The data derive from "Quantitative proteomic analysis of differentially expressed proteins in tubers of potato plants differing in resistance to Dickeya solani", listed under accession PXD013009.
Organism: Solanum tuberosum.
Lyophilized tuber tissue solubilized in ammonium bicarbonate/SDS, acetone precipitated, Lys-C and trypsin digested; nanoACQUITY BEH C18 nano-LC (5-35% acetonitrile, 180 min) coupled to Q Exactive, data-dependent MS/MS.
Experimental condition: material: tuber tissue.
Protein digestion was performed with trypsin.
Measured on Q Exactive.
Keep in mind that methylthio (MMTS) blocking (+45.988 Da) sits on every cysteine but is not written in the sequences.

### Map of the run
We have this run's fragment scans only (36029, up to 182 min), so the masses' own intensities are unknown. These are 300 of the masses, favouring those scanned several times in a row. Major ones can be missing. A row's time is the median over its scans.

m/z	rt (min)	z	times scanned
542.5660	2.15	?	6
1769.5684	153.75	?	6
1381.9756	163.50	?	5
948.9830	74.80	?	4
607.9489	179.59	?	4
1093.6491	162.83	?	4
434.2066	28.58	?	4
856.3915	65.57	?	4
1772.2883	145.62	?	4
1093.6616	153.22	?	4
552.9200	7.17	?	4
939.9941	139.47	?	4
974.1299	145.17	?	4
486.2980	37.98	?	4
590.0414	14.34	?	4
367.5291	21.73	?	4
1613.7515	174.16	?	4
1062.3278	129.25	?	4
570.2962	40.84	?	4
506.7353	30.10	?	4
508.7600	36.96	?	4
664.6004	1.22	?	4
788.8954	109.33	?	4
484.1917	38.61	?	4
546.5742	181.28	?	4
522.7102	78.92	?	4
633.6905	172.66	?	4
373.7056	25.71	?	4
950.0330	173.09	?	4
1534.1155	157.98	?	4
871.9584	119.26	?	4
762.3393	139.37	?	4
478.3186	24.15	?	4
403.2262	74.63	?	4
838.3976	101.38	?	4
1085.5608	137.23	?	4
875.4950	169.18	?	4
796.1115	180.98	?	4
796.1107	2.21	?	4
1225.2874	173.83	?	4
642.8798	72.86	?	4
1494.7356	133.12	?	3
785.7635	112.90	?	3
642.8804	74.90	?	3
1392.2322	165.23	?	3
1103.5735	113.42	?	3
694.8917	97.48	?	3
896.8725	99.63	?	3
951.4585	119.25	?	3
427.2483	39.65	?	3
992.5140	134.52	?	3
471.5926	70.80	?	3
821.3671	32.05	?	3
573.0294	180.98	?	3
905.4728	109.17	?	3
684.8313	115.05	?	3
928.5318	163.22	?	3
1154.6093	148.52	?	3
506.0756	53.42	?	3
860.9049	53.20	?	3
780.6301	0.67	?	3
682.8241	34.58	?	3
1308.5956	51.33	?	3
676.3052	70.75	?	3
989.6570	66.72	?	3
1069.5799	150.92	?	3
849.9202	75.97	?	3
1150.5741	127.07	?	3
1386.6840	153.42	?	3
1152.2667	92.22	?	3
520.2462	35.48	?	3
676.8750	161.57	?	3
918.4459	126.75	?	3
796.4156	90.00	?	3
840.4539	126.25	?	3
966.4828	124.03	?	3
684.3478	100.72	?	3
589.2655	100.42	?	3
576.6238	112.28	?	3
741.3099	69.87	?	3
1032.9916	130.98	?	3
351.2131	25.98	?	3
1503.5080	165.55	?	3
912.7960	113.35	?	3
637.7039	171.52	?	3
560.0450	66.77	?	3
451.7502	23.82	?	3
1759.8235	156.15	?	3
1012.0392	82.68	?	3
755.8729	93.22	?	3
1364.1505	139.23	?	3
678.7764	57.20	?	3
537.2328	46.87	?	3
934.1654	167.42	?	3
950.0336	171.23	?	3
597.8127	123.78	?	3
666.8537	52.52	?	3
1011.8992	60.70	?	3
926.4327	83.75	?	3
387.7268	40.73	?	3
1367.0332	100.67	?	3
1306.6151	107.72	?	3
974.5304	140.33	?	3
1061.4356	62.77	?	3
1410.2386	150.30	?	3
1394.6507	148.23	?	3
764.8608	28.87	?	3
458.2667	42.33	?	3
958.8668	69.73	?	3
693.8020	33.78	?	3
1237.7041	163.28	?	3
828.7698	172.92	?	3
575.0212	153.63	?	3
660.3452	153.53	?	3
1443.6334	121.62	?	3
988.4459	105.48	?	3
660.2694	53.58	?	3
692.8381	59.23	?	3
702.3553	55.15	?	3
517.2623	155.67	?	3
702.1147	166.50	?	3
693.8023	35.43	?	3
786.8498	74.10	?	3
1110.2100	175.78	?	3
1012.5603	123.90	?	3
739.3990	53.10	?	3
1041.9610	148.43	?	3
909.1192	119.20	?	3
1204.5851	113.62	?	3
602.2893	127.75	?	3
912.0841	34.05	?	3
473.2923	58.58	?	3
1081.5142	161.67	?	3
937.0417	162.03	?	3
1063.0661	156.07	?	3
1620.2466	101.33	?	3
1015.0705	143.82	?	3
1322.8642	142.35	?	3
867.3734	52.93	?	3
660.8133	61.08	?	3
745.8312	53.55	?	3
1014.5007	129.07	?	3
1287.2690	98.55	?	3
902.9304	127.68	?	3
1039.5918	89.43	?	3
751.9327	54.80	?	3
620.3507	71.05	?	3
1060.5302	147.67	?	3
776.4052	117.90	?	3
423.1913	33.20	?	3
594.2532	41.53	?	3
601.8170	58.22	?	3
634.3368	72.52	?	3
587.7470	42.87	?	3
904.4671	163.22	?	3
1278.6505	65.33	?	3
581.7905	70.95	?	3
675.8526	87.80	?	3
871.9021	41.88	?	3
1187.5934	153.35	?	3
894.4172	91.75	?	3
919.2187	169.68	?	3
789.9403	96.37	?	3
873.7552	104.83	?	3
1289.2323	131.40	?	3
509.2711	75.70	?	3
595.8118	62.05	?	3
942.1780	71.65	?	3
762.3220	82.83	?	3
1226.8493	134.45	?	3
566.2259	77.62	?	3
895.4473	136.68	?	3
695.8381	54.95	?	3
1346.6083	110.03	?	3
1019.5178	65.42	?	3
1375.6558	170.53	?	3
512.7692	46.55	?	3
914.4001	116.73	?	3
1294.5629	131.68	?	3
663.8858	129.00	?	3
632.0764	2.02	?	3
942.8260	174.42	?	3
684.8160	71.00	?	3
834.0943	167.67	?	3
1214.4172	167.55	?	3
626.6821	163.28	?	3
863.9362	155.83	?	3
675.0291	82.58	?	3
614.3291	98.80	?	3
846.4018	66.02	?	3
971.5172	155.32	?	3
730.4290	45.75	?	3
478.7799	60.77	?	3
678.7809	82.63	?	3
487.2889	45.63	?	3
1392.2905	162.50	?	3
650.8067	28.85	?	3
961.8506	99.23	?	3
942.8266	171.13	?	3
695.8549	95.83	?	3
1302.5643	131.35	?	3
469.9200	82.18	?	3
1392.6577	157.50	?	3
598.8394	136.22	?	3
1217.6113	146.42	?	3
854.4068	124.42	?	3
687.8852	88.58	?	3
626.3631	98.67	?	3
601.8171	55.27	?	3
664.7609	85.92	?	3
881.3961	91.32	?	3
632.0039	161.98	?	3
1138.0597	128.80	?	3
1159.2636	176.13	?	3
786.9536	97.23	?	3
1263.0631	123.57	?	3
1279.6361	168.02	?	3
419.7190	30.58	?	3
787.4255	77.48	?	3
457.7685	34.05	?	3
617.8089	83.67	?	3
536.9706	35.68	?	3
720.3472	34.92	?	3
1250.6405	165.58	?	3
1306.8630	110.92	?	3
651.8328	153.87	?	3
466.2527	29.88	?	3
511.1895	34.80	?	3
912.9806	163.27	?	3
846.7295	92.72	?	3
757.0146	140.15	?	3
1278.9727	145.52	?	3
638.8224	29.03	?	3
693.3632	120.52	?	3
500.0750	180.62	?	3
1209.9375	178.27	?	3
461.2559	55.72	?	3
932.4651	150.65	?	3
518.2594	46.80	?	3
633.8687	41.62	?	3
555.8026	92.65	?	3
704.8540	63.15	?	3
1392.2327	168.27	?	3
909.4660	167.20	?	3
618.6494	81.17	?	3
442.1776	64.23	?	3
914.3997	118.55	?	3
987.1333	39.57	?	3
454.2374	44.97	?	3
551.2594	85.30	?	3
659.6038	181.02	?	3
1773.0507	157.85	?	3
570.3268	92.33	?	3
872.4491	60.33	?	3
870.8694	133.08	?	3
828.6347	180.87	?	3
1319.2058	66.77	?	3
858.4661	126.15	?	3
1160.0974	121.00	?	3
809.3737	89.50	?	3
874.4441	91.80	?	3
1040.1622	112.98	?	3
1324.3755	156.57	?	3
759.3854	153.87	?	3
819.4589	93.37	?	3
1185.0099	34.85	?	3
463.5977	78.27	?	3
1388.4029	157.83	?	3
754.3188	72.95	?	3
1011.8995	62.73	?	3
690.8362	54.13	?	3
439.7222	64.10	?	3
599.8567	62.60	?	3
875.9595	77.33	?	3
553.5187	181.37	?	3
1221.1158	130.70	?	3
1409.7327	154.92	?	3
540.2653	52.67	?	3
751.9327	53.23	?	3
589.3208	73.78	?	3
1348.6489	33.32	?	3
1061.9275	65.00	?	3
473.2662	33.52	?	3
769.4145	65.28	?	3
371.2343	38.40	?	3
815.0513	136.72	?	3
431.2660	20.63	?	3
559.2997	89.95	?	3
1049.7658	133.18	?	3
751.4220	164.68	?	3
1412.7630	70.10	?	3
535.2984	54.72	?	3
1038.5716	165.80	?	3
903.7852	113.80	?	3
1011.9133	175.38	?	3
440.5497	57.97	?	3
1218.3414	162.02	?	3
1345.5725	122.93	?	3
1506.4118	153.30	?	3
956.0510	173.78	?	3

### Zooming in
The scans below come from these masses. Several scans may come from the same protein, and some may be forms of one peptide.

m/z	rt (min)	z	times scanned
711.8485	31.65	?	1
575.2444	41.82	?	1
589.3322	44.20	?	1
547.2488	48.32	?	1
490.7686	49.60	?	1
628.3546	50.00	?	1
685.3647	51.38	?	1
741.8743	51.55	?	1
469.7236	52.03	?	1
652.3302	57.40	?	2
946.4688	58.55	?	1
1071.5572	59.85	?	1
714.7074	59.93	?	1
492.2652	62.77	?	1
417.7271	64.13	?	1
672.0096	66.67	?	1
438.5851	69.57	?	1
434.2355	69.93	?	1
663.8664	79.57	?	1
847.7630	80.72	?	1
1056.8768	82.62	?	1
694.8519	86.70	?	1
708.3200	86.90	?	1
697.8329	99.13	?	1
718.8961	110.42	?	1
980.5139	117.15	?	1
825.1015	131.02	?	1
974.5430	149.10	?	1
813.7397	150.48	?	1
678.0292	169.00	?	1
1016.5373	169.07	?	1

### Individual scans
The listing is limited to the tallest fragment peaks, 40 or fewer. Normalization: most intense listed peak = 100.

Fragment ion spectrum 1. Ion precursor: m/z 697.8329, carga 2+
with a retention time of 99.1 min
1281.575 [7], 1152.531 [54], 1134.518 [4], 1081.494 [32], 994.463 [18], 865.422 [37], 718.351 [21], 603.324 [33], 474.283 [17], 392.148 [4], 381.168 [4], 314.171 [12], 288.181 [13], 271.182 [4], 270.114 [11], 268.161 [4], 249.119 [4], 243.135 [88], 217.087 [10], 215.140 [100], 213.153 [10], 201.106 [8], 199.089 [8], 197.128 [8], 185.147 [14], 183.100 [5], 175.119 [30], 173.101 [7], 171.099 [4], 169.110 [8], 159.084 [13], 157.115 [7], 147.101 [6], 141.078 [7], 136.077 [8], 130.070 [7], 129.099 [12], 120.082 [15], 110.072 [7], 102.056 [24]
First choice: LEASEFDEWIR
Match confidence: secure, 99%
Annotated peaks:
102.06  immonium E
120.08  immonium F
175.12  y1
215.14  a2
243.14  b2
314.17  b3
392.15  int(EFD)
474.28  y3
603.32  y4
718.35  y5
865.42  y6
994.46  y7
1081.49  y8
1134.52  y9-H2O
1152.53  y9
1281.58  y10

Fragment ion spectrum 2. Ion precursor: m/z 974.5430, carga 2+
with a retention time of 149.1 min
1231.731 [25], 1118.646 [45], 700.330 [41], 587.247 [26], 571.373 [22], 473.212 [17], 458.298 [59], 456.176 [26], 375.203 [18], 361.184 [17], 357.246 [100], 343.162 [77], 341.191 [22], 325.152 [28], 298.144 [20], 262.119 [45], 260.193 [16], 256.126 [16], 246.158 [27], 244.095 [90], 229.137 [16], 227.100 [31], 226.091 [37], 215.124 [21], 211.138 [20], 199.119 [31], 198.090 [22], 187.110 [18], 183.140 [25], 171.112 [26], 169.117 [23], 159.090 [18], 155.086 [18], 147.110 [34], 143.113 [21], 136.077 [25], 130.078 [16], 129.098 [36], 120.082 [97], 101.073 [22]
First choice: QDVFNLLGVDYIITPLK
Match confidence: secure, 99%
Annotated peaks:
120.08  immonium F
136.08  immonium Y
147.11  y1
171.11  int(LG)
244.10  b2
260.19  y2
262.12  int(FN)
325.15  b3-H2O
343.16  b3
357.25  y3
375.20  int(FNL)
458.30  y4
473.21  b4-NH3
571.37  y5
587.25  b5-NH3
700.33  b6-NH3
1118.65  y10
1231.73  y11

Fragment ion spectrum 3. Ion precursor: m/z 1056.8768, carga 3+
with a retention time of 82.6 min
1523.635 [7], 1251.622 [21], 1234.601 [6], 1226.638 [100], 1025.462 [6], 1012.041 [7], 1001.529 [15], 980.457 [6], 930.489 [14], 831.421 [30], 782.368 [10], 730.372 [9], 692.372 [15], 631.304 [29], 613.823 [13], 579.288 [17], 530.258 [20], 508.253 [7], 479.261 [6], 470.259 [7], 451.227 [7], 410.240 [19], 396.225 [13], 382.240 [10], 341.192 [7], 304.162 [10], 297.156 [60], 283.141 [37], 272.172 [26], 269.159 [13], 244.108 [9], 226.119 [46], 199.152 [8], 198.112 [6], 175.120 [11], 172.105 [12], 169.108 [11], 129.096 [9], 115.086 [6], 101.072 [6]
First choice: LINEPVEGEGNVPGQPAGAIPQAVTVTPEER
Match confidence: probable, 90%
Annotated peaks:
101.07  immonium Q
175.12  y1
226.12  int(QP)
283.14  int(PGQ)
297.16  int(QPA)
304.16  y2
396.23  int(PQAV)
410.24  int(AIPQ)
451.23  int(PGQPA)
470.26  b4
508.25  int(PGQPAG)
530.26  y4
613.82  y11²⁺
631.30  y5
730.37  y6
831.42  y7
930.49  y8
1001.53  y9
1226.64  y11
1234.60  b12-NH3
1251.62  b12

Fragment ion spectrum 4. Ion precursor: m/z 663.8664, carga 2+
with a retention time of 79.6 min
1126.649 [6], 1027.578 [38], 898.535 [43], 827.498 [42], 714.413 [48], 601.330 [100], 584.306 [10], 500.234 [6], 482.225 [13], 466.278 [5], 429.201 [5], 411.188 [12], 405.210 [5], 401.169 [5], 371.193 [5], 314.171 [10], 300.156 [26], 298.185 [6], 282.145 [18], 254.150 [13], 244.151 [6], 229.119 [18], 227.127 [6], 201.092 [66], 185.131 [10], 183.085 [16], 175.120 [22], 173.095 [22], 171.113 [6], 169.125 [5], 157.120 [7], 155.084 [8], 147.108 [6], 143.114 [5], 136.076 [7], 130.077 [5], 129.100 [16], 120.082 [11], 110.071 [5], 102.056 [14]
First choice: EAVEALLPVTER
Match confidence: secure, 99%
Annotated peaks:
102.06  a1
171.11  int(AV)
173.10  a2
175.12  y1
229.12  int(VE)
282.15  b3-H2O
300.16  b3
314.17  int(EAL)
371.19  int(AVEA)
405.21  y3
411.19  b4-H2O
429.20  b4
482.23  b5-H2O
500.23  b5
584.31  y5-NH3
601.33  y5
714.41  y6
827.50  y7
898.54  y8
1027.58  y9
1126.65  y10

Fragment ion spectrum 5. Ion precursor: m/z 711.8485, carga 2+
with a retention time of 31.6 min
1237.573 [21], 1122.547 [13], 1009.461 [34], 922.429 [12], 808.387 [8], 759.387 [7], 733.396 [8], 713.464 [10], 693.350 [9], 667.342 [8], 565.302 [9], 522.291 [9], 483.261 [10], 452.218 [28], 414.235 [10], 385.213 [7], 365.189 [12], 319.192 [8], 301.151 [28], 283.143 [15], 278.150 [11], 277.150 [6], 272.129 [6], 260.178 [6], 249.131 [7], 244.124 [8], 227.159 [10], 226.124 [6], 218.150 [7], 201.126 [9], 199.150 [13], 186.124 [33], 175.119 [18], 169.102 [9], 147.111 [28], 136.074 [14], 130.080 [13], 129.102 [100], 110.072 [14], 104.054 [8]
First choice: GKDLSNDQISSMK
Match confidence: secure, 99%
Annotated peaks:
104.05  immonium M
129.10  y1-H2O
147.11  y1
186.12  b2
278.15  y2
283.14  b3-H2O
301.15  b3
365.19  y3
414.24  b4
452.22  y4
483.26  b5-H2O
565.30  y5
808.39  y7
922.43  y8
1009.46  y9
1122.55  y10
1237.57  y11

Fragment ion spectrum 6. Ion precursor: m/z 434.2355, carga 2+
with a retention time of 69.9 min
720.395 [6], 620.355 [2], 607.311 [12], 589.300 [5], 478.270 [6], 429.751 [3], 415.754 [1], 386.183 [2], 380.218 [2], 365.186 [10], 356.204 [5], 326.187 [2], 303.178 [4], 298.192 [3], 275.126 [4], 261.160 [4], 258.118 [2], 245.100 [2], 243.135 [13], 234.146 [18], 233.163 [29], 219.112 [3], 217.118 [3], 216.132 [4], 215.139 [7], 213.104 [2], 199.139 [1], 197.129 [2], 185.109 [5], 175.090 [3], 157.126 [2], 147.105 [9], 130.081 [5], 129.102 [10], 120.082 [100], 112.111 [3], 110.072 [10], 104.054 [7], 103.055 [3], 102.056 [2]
First choice: FLELMSK
Match confidence: secure, 99%
Annotated peaks:
102.06  immonium E
104.05  immonium M
120.08  immonium F
129.10  y1-H2O
215.14  int(LE-CO)
216.13  y2-H2O
217.12  y2-NH3
233.16  a2
234.15  y2
243.14  int(LE)
261.16  b2
365.19  y3
478.27  y4
589.30  y5-H2O
607.31  y5
720.40  y6

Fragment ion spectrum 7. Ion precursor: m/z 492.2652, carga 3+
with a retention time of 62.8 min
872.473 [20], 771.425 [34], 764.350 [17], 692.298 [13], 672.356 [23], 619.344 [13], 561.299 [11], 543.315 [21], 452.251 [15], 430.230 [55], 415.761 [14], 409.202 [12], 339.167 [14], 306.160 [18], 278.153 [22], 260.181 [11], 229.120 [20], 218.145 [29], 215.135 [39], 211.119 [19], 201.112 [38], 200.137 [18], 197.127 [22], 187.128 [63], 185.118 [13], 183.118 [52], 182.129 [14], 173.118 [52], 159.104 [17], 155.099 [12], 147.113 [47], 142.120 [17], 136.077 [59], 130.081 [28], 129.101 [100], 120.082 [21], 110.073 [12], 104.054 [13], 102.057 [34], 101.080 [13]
First choice: QVEILKEEVEMK
Match confidence: probable, 90%
Annotated peaks:
104.05  immonium M
129.10  y1-H2O
147.11  y1
200.14  a2
278.15  y2
339.17  b3-H2O
452.25  b4-H2O
764.35  y6

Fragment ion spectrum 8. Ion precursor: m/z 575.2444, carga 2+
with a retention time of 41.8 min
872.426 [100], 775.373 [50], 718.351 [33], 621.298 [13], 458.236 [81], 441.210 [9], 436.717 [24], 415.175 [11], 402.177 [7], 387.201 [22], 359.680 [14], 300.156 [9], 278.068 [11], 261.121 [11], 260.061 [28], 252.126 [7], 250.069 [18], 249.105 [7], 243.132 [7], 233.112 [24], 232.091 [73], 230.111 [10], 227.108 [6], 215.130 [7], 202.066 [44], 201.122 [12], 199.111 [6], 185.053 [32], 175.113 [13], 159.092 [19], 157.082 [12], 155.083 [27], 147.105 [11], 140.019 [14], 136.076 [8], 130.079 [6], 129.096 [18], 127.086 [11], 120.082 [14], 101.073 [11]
First choice: QCPGPYPEGR
Match confidence: secure, 99%
Annotated peaks:
127.09  int(PG-CO)
136.08  immonium Y
155.08  int(PG)
250.07  a2
261.12  int(PY)
359.68  y6²⁺
436.72  y8²⁺
441.21  y4-NH3
458.24  y4
621.30  y5
718.35  y6
775.37  y7
872.43  y8

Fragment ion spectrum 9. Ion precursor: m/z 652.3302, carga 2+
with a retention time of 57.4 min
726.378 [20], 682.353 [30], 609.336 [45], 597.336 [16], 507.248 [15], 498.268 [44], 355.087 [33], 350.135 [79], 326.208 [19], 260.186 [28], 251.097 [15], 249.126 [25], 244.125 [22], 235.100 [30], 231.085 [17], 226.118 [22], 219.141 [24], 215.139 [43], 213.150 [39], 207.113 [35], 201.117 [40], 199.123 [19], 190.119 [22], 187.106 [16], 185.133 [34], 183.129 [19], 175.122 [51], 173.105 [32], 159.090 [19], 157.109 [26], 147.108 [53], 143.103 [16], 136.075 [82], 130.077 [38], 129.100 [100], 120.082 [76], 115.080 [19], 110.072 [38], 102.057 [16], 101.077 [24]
First choice: AYTEIEVPPER
Match confidence: probable, 90%
Annotated peaks:
136.08  immonium Y
157.11  y1-H2O
175.12  y1
207.11  a2
498.27  y4
597.34  y5
726.38  y6

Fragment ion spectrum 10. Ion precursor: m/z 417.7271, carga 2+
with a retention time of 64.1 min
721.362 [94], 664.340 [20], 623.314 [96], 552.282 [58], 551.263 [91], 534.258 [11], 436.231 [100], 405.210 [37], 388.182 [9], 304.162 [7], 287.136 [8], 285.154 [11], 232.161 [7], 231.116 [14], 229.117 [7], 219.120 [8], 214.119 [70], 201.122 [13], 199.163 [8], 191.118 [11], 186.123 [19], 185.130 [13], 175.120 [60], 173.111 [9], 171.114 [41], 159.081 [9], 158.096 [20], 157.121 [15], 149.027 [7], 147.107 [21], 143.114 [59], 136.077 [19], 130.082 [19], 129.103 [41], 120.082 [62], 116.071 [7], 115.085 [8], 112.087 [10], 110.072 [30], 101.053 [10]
First choice: IGLDGFGR
Match confidence: probable, 90%
Annotated peaks:
112.09  immonium R-NH3
120.08  immonium F
171.11  b2
175.12  y1
201.12  int(LD-CO)
229.12  int(LD)
436.23  y4
551.26  y5
664.34  y6
721.36  y7

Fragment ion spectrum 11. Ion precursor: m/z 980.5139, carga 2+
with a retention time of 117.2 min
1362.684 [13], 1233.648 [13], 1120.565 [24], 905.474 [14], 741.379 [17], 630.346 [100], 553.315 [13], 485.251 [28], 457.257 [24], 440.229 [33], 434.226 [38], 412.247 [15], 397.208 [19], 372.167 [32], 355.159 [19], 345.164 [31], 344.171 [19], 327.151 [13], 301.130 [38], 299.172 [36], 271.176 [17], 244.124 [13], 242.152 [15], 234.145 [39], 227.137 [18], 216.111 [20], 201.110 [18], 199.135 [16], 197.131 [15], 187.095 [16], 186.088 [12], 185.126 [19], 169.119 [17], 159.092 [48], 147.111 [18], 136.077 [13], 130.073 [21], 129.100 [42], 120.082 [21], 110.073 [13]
First choice: WGGALLELSQFQPVAESK
Match confidence: secure, 99%
Annotated peaks:
120.08  immonium F
147.11  y1
159.09  immonium W
186.09  int(GGA)
197.13  int(PV)
216.11  a2
234.15  y2
242.15  int(GAL)
299.17  int(GGAL)
301.13  b3
344.17  a4
372.17  b4
397.21  int(PVAE)
434.23  y4
457.26  a5
485.25  b5
630.35  y6
741.38  y7-NH3
905.47  y8
1120.57  y10
1233.65  y11
1362.68  y12

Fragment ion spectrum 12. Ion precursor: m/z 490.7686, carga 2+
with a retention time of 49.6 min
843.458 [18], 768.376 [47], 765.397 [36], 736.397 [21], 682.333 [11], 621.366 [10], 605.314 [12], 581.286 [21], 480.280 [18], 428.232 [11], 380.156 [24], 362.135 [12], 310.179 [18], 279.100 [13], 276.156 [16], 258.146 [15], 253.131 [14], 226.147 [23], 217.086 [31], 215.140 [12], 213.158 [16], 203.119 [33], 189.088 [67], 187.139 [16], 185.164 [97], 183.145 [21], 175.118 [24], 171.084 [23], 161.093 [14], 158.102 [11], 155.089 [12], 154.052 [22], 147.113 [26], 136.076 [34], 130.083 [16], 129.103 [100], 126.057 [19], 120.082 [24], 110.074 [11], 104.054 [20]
First choice: LVYDTLEK
Match confidence: probable, 95%
Annotated peaks:
129.10  y1-H2O
136.08  immonium Y
147.11  y1
185.16  a2
213.16  b2
258.15  y2-H2O
276.16  y2
605.31  y5
768.38  y6

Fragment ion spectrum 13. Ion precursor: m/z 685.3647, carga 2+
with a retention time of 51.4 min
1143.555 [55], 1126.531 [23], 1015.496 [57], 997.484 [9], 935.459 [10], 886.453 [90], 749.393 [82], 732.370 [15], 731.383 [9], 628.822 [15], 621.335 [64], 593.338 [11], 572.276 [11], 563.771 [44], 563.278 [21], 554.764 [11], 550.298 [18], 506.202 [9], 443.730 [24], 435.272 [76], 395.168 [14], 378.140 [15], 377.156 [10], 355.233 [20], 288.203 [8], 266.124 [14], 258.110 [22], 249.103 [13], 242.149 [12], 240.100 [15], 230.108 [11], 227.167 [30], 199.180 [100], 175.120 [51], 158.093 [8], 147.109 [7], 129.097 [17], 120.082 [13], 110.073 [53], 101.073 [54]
First choice: LIQEHQADFLR
Match confidence: secure, 99%
Annotated peaks:
110.07  immonium H
120.08  immonium F
158.09  y1-NH3
175.12  y1
199.18  a2
240.10  int(QE-H2O)
242.15  int(IQ)
258.11  int(QE)
266.12  int(HQ)
288.20  y2
355.23  b3
377.16  int(QEH-H2O)
395.17  int(QEH)
435.27  y3
443.73  y7²⁺
550.30  y4
563.28  y9-H2O²⁺
563.77  y9-NH3²⁺
572.28  y9²⁺
593.34  a5
621.34  b5
628.82  y10²⁺
731.38  b6-H2O
732.37  b6-NH3
749.39  b6
886.45  y7
935.46  b8
997.48  y8-H2O
1015.50  y8
1126.53  y9-NH3
1143.56  y9

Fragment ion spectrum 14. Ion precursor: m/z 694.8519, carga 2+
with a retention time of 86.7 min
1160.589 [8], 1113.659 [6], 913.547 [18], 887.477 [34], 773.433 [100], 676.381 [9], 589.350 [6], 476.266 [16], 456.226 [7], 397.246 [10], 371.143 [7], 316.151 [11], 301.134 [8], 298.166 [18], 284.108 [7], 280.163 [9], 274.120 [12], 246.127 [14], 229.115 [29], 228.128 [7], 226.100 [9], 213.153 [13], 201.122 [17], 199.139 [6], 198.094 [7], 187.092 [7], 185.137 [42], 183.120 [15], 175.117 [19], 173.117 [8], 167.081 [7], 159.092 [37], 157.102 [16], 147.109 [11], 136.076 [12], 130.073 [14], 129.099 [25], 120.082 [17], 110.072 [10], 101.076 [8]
First choice: IDSWNPSIGMIR
Match confidence: secure, 99%
Annotated peaks:
159.09  immonium W
175.12  y1
201.12  a2
274.12  int(SW)
316.15  b3
476.27  y4
589.35  y5
676.38  y6
773.43  y7
887.48  y8
1160.59  y10

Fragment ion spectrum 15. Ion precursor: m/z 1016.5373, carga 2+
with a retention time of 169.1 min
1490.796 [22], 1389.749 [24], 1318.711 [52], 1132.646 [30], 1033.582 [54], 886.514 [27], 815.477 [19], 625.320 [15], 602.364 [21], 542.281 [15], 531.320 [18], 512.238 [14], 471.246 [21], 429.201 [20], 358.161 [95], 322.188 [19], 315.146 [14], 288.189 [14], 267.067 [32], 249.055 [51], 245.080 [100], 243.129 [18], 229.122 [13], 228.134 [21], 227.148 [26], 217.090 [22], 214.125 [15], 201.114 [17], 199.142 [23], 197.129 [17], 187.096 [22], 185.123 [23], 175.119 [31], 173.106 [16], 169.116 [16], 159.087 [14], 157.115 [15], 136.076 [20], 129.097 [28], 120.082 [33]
First choice: DELLATAGEVFANVASGVLR
Match confidence: secure, 99%
Annotated peaks:
120.08  immonium F
175.12  y1
245.08  b2
358.16  b3
471.25  b4
531.32  y5
542.28  b5
602.36  y6
625.32  b6-H2O
815.48  y8
886.51  y9
1033.58  y10
1132.65  y11
1318.71  y13
1389.75  y14
1490.80  y15

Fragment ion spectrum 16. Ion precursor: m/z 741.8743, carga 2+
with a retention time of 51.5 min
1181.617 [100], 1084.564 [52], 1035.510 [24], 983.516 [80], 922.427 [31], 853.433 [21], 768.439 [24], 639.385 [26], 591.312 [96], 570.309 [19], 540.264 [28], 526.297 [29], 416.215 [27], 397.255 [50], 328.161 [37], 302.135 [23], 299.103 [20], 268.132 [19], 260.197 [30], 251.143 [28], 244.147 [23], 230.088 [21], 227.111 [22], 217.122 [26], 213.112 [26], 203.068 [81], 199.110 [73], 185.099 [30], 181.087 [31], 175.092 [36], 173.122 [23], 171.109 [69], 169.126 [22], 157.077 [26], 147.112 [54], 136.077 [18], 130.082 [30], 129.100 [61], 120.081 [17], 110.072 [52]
First choice: SDVPTSQELEHLK
Match confidence: secure, 99%
Annotated peaks:
110.07  immonium H
147.11  y1
199.11  int(PT)
203.07  b2
260.20  y2
302.14  b3
397.26  y3
526.30  y4
591.31  y10²⁺
639.39  y5
983.52  y8
1084.56  y9
1181.62  y10

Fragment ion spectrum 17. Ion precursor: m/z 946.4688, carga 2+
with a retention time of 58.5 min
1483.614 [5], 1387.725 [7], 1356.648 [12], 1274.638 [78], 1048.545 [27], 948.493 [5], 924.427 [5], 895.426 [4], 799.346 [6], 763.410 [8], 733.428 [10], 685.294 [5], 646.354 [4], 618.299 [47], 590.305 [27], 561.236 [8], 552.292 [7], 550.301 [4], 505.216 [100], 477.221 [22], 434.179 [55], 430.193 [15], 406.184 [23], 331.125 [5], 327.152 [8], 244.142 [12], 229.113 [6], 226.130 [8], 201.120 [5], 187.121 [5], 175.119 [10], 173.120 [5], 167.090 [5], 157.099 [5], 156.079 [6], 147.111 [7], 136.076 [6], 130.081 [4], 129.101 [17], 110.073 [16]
First choice: (-17.03)-QQGHAIPEPSTPGVTYAR
Match confidence: probable, 90%
Annotated peaks:
110.07  immonium H
129.10  int(GV-CO)
136.08  immonium Y
157.10  int(GV)
175.12  y1
406.18  a4
434.18  b4
477.22  a5
505.22  b5
590.31  a6
618.30  b6
763.41  y7
924.43  b9-NH3
1048.55  y10
1274.64  y12
1387.73  y13

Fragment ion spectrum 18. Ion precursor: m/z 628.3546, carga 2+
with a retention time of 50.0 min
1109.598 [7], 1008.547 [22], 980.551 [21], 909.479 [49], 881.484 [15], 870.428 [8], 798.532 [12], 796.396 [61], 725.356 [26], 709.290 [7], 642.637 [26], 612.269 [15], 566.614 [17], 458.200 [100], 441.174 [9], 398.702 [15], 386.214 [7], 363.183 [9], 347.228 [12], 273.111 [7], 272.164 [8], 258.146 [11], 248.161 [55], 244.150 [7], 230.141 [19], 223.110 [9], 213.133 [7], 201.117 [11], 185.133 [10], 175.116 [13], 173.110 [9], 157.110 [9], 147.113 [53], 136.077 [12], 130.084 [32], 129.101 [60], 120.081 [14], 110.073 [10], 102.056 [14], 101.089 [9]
First choice: RGEDPGLALVTK
Match confidence: secure, 99%
Annotated peaks:
102.06  immonium E
129.10  y1-H2O
130.08  y1-NH3
147.11  y1
248.16  y2
347.23  y3
363.18  b7²⁺
398.70  b8²⁺
441.17  b4-NH3
458.20  b4
612.27  b6
725.36  b7
796.40  b8
881.48  a9
909.48  b9
980.55  a10
1008.55  b10
1109.60  b11

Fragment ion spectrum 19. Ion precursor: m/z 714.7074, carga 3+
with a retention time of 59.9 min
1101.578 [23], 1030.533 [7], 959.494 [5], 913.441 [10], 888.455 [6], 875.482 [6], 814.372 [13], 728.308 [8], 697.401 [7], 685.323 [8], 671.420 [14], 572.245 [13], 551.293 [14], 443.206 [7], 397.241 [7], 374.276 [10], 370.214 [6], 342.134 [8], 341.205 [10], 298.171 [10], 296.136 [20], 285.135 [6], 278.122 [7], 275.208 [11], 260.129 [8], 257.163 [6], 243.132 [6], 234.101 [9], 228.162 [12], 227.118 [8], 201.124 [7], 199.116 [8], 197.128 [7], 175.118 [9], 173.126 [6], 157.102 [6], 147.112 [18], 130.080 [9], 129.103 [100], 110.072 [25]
First choice: GTHFEIEVKPEDTVADVKK
Match confidence: secure, 99%
Annotated peaks:
110.07  immonium H
129.10  y1-H2O
147.11  y1
275.21  y2
278.12  b3-H2O
296.14  b3
374.28  y3
443.21  b4
551.29  y10²⁺
572.25  b5
814.37  b7
875.48  y8
913.44  b8
1101.58  y10

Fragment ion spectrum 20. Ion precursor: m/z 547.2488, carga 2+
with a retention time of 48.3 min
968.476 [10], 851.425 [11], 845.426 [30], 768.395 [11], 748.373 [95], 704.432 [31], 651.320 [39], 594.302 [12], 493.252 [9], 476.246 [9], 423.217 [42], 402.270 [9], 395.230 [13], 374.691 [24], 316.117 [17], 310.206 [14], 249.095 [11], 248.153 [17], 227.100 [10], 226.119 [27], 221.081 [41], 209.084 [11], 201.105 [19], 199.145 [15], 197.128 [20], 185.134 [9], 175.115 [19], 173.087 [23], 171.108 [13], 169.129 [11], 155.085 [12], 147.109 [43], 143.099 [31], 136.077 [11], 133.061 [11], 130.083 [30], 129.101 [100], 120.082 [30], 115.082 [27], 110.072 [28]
First choice: CVPPGTFGNR
Match confidence: probable, 95%
Annotated peaks:
120.08  immonium F
374.69  y7²⁺
423.22  y8²⁺
493.25  y4
594.30  y5
651.32  y6
748.37  y7
845.43  y8

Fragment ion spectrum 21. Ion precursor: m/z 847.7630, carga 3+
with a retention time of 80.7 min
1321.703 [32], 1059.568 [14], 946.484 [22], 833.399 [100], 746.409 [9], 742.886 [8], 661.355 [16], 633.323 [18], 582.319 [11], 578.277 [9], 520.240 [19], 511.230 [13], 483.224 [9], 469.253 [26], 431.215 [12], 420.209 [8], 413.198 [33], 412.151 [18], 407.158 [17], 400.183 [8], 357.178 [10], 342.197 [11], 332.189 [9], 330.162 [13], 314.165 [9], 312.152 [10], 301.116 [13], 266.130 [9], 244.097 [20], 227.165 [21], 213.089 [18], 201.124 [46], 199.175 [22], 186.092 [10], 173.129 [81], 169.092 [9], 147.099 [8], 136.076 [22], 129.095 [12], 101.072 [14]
First choice: SIETVQGQDVYPAAQQMLIHQGK
Match confidence: probable, 90%
Annotated peaks:
101.07  immonium Q
136.08  immonium Y
173.13  a2
201.12  b2
301.12  int(GQD)
312.15  b3-H2O
330.16  b3
332.19  y3
400.18  int(GQDV)
413.20  b4-H2O
431.22  b4
469.25  y4
661.36  y12²⁺
742.89  y13²⁺
1321.70  y12
Likely co-fragmented peptide: ILDQYLIPSASAGESK, 2+, precursor 846.45. Ions: y4 420.21, y6 578.28, b5 633.32, b6 746.41, y9 833.40, y10 946.48, y11 1059.57

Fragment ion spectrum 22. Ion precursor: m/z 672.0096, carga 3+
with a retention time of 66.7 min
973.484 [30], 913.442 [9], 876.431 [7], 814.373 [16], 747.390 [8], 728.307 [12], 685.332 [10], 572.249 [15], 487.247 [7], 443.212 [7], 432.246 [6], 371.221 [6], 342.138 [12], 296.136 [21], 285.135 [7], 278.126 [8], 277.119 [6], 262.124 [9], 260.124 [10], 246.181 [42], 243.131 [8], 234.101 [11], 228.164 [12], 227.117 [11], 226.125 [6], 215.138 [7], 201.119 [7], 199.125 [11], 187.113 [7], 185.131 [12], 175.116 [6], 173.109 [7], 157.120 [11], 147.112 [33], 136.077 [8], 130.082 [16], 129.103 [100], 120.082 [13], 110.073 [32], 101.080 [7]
Against scan 19, the neutral mass is about 128.09 Da lighter. Recurring here: that scan's b3, b5, b7, b8 and y1. Moved by the same mass, divided by the ion's charge: that scan's y3 to 246.18 (y2 here), y8 to 747.39 (y7 here), y10 to 973.48 (y9 here), y10²⁺ to 487.25 (y9²⁺ here).
First choice: GTHFEIEVKPEDTVADVK
Match confidence: secure, 99%
Annotated peaks:
110.07  immonium H
120.08  immonium F
129.10  y1-H2O
147.11  y1
246.18  y2
277.12  int(FE)
278.13  b3-H2O
285.14  int(HF)
296.14  b3
432.25  y4
487.25  y9²⁺
572.25  b5
685.33  b6
747.39  y7
814.37  b7
876.43  y8
913.44  b8
973.48  y9

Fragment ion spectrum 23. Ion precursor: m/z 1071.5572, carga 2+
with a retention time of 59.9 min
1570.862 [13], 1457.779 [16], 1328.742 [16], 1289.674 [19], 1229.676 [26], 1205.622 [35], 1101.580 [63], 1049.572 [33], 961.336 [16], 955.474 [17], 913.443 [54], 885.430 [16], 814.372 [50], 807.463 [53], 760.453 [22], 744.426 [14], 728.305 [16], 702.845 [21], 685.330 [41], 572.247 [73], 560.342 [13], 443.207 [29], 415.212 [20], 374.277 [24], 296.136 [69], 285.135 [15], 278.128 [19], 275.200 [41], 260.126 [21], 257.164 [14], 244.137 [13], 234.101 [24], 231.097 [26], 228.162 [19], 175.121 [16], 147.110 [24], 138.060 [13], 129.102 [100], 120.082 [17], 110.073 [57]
The same neutral mass as scan 19, at another charge and at about the same time. The peaks in common include scan 19's b3, b4, b5, b7, b8, y3 and y10.
First choice: GTHFEIEVKPEDTVADVKK
Match confidence: secure, 99%
Annotated peaks:
110.07  immonium H
120.08  immonium F
129.10  y1-H2O
278.13  b3-H2O
285.14  int(HF)
296.14  b3
374.28  y3
415.21  a4
443.21  b4
560.34  y5
572.25  b5
685.33  b6
760.45  y7
814.37  b7
913.44  b8
1101.58  y10
1229.68  y11
1328.74  y12
1457.78  y13
1570.86  y14

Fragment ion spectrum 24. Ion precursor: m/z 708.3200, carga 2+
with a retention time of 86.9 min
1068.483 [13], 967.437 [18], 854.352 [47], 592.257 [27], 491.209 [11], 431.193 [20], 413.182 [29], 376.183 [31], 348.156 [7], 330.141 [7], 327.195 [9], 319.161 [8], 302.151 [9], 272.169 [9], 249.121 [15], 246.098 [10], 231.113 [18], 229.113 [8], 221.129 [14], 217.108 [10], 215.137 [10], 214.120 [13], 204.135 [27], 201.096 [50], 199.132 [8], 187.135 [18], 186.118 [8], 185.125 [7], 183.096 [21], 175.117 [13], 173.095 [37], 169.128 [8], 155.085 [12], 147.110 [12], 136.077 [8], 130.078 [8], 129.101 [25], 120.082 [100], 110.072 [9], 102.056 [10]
First choice: EAFTLFDTDGDGK
Match confidence: secure, 99%
Annotated peaks:
102.06  a1
120.08  immonium F
129.10  y1-H2O
147.11  y1
173.10  a2
204.14  y2
215.14  int(TL)
319.16  y3
330.14  b3-H2O
348.16  b3
376.18  y4
431.19  b4-H2O
491.21  y5
592.26  y6
854.35  y8
967.44  y9
1068.48  y10

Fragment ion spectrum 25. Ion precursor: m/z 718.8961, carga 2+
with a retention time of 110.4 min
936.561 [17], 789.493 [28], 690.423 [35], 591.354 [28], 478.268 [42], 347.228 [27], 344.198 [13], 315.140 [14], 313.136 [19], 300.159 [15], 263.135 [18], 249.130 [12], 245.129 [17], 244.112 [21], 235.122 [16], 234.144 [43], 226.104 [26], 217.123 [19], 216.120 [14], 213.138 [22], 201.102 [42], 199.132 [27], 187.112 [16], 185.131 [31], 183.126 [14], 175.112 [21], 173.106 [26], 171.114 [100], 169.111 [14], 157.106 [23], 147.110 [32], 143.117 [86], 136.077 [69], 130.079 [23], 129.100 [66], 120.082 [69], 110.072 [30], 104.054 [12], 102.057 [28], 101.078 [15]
First choice: VAENSFVVIMLSK
Match confidence: secure, 99%
Annotated peaks:
102.06  immonium E
104.05  immonium M
120.08  immonium F
143.12  a2
147.11  y1
171.11  b2
234.14  y2
300.16  b3
344.20  int(VIM)
347.23  y3
478.27  y4
591.35  y5
690.42  y6
789.49  y7
936.56  y8

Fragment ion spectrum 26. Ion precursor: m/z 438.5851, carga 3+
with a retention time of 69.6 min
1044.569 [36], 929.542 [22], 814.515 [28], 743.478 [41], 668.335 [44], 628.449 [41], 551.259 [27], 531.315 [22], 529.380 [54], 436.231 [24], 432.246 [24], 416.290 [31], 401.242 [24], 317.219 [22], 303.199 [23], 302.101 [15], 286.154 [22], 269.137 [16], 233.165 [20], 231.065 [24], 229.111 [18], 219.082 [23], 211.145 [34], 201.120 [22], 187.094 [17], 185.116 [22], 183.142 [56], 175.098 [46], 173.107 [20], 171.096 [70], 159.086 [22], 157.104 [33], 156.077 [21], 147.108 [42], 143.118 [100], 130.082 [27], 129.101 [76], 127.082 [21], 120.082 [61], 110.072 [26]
First choice: VGLDDADVLIRK
Match confidence: secure, 99%
Annotated peaks:
129.10  a2
302.10  int(DDA)
529.38  y4
628.45  y5
743.48  y6
814.52  y7
929.54  y8
1044.57  y9

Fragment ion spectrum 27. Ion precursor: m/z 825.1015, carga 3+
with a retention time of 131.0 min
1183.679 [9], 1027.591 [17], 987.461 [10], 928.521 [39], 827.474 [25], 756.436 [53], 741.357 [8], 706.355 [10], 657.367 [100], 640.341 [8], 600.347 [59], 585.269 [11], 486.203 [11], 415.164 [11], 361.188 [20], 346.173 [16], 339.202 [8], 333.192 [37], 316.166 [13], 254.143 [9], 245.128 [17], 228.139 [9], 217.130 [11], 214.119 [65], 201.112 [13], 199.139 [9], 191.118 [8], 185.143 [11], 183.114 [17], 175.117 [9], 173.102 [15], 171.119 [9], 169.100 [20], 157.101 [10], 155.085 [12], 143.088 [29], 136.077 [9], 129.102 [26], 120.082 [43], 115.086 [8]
First choice: AAAFPFTPGMEAVGVVTAVGPGLTGR
Match confidence: probable, 90%
Annotated peaks:
115.09  a2
120.08  immonium F
175.12  y1
214.12  b3
245.13  int(FP)
316.17  int(AFP)
333.19  y3
346.17  int(PFT)
361.19  b4
415.16  int(PGME)
486.20  int(PGMEA)
585.27  int(PGMEAV)
600.35  y6
640.34  y7-NH3
657.37  y7
706.36  b7
756.44  y8
827.47  y9
928.52  y10
1027.59  y11
1183.68  y13

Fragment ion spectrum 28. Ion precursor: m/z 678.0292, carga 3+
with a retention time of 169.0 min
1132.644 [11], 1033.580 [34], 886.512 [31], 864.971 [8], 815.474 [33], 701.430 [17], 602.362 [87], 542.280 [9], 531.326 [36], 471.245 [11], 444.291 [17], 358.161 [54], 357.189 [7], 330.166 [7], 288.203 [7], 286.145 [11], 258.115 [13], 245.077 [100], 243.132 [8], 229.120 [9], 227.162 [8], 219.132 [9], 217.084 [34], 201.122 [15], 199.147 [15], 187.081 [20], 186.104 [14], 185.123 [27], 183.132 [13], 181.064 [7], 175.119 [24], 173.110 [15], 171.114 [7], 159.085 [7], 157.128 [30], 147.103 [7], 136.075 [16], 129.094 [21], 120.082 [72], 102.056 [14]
The same neutral mass as scan 15, at another charge and at about the same time. Shared peaks include that scan's b5, y1, y5, y6, y8, y9, y10 and y11.
First choice: DELLATAGEVFANVASGVLR
Match confidence: secure, 99%
Annotated peaks:
102.06  immonium E
120.08  immonium F
171.11  int(VA)
175.12  y1
201.12  int(EV-CO)
217.08  a2
229.12  int(EV)
243.13  int(EL)
245.08  b2
288.20  y2
330.17  a3
358.16  b3
444.29  y4
471.25  b4
531.33  y5
542.28  b5
602.36  y6
701.43  y7
815.47  y8
886.51  y9
1033.58  y10
1132.64  y11

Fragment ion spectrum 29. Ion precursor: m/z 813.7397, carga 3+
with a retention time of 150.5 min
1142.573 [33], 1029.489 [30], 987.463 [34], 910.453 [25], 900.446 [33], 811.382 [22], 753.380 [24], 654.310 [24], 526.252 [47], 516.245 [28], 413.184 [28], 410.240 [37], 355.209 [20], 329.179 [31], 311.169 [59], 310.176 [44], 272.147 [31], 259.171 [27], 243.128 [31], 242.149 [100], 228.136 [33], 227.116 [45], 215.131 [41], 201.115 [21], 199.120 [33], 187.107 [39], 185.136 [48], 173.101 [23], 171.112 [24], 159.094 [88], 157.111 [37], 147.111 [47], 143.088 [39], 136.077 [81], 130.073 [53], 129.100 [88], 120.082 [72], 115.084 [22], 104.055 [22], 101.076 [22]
First choice: IQSVPEWSVDGVIEFVQSEYK
Match confidence: secure, 99%
Annotated peaks:
120.08  immonium F
136.08  immonium Y
147.11  y1
159.09  immonium W
187.11  int(SV)
228.14  int(VQ)
242.15  b2
310.18  y2
311.17  b3-H2O
329.18  b3
410.24  b4-H2O
413.18  int(PEW)
526.25  y4
654.31  y5
753.38  y6
900.45  y7
1029.49  y8
1142.57  y9

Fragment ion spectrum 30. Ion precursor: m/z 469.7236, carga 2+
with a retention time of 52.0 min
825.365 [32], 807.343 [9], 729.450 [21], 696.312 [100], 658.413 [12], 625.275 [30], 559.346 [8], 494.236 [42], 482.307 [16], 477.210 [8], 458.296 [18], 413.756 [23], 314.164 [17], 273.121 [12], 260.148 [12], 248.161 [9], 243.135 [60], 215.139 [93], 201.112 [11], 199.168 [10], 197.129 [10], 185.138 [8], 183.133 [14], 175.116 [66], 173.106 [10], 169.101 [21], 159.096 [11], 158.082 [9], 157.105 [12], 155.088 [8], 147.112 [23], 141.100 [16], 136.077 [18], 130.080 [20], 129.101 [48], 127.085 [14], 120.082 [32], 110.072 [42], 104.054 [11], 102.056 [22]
First choice: LEAMGFDR
Match confidence: secure, 99%
Annotated peaks:
102.06  immonium E
104.05  immonium M
120.08  immonium F
175.12  y1
215.14  a2
243.14  b2
273.12  y2-NH3
477.21  y4-NH3
494.24  y4
625.28  y5
696.31  y6
807.34  y7-H2O
825.37  y7
Likely co-fragmented peptide: IPAVTPLTK, 2+, precursor 470.30. Ions: y1 147.11, y2 248.16, y4 458.30, y5 559.35, y6 658.41, y7 729.45

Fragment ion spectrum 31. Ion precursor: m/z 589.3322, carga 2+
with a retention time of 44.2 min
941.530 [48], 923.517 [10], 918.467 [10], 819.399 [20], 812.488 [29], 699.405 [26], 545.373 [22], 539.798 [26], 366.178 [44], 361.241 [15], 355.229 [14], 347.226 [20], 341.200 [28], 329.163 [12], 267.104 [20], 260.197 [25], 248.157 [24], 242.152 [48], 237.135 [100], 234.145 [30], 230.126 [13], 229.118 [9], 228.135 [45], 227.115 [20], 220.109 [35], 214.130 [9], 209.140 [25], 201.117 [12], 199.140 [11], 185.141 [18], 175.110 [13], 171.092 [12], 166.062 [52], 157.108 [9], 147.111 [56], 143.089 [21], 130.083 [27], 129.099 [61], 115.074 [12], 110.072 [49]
First choice: VHELGGPEVLK
Match confidence: secure, 99%
Annotated peaks:
110.07  immonium H
147.11  y1
209.14  a2
228.14  int(LGG)
229.12  int(EV)
237.14  b2
260.20  y2
341.20  y7-H2O²⁺
366.18  b3
539.80  y10²⁺
699.41  y7
812.49  y8
819.40  b8
918.47  b9
923.52  y9-H2O
941.53  y9

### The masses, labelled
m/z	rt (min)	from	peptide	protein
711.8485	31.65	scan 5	GKDLSNDQISSMK	EF-hand domain-containing protein (A0ABQ7VEJ0)
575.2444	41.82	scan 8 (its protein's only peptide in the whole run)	QCPGPYPEGR	Chitin-binding lectin 1 (Q9S8M0) (rests on one peptide)
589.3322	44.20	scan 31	VHELGGPEVLK	Enoyl reductase (ER) domain-containing protein (A0ABQ7UMG9)
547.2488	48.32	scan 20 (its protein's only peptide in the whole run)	CVPPGTFGNR	Gonadotropin beta chain (M1C9P9) (rests on one peptide)
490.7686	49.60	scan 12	LVYDTLEK	heme oxygenase (biliverdin-producing) (M0ZT33)
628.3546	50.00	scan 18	RGEDPGLALVTK	Transaldolase (A0ABQ7U7S7)
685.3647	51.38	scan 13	LIQEHQADFLR	Ubiquitin receptor RAD23 (M1C8L6)
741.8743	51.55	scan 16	SDVPTSQELEHLK	Uncharacterized protein (A0ABQ7U6S0)
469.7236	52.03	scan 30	LEAMGFDR	Ubiquitin receptor RAD23 (M1C8L6)
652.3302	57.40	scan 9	AYTEIEVPPER	Transaldolase (A0ABQ7U7S7)
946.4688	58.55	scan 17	(-17.03)-QQGHAIPEPSTPGVTYAR	heme oxygenase (biliverdin-producing) (M0ZT33)
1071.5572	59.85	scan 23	GTHFEIEVKPEDTVADVKK	Ubiquitin receptor RAD23 (M1C8L6)
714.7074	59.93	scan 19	GTHFEIEVKPEDTVADVKK	Ubiquitin receptor RAD23 (M1C8L6)
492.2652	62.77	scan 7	QVEILKEEVEMK	Uncharacterized protein (A0ABQ7U6S0)
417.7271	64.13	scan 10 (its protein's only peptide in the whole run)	IGLDGFGR	Cytochrome c1-1, heme protein, mitochondrial (M1CSJ8) (rests on one peptide)
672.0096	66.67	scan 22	GTHFEIEVKPEDTVADVK	Ubiquitin receptor RAD23 (M1C8L6)
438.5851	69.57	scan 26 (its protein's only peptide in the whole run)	VGLDDADVLIRK	Vesicle transport v-SNARE N-terminal domain-containing protein (A0ABQ7UR11) (rests on one peptide)
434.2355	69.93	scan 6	FLELMSK	EF-hand domain-containing protein (A0ABQ7VEJ0)
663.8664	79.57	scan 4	EAVEALLPVTER	Serine/threonine-protein kinase BSK1-like TPR repeats domain-containing protein (A0ABQ7WVT9)
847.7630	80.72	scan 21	SIETVQGQDVYPAAQQMLIHQGK	Ubiquitin receptor RAD23 (M1C8L6)
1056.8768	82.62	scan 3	LINEPVEGEGNVPGQPAGAIPQAVTVTPEER	Ubiquitin receptor RAD23 (M1C8L6)
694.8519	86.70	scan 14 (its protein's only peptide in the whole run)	IDSWNPSIGMIR	PB1 domain-containing protein (A0ABQ7URS3) (rests on one peptide)
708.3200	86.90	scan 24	EAFTLFDTDGDGK	EF-hand domain-containing protein (A0ABQ7VEJ0)
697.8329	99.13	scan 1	LEASEFDEWIR	EF-hand domain-containing protein (A0ABQ7VEJ0)
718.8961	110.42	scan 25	VAENSFVVIMLSK	Ubiquitin receptor RAD23 (M1C8L6)
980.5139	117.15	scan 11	WGGALLELSQFQPVAESK	TOM20
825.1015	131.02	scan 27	AAAFPFTPGMEAVGVVTAVGPGLTGR	Enoyl reductase (ER) domain-containing protein (A0ABQ7UMG9)
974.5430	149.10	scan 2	QDVFNLLGVDYIITPLK	Transaldolase (A0ABQ7U7S7)
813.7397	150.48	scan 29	IQSVPEWSVDGVIEFVQSEYK	Serine/threonine-protein kinase BSK1-like TPR repeats domain-containing protein (A0ABQ7WVT9)
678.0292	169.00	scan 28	DELLATAGEVFANVASGVLR	Enoyl reductase (ER) domain-containing protein (A0ABQ7UMG9)
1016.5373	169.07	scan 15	DELLATAGEVFANVASGVLR	Enoyl reductase (ER) domain-containing protein (A0ABQ7UMG9)

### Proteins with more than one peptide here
- Scans 1, 5, 6 and 24: 4 peptides of EF-hand domain-containing protein (KY290_017841, A0ABQ7VEJ0). These scans cover residues 2-27, 67-73 and 115-125 of its 147 residues.
- Scans 2, 9 and 18: 3 peptides of Transaldolase (KY290_035439, A0ABQ7U7S7). These scans cover residues 559-569, 642-653 and 676-692 of its 776 residues.
- Scans 3, 13, 19, 21, 22, 23, 25 and 30: 7 peptides of Ubiquitin receptor RAD23 (M1C8L6). These scans cover residues 10-51, 64-76, 302-343 and 349-356 of its 386 residues.
- Scans 4 and 29: 2 peptides of Serine/threonine-protein kinase BSK1-like TPR repeats domain-containing protein (KY290_004452, A0ABQ7WVT9). These scans cover residues 268-300 of its 467 residues.
- Scans 7 and 16: 2 peptides of Uncharacterized protein (KY290_035332, A0ABQ7U6S0). These scans cover residues 39-51 and 124-135 of its 445 residues.
- Scans 12 and 17: 2 peptides of heme oxygenase (biliverdin-producing) (M0ZT33). These scans cover residues 72-79 and 112-129 of its 229 residues.
- Scans 15, 27, 28 and 31: 3 peptides of Enoyl reductase (ER) domain-containing protein (KY290_030047, A0ABQ7UMG9). These scans cover residues 249-259, 296-321 and 515-534 of its 570 residues.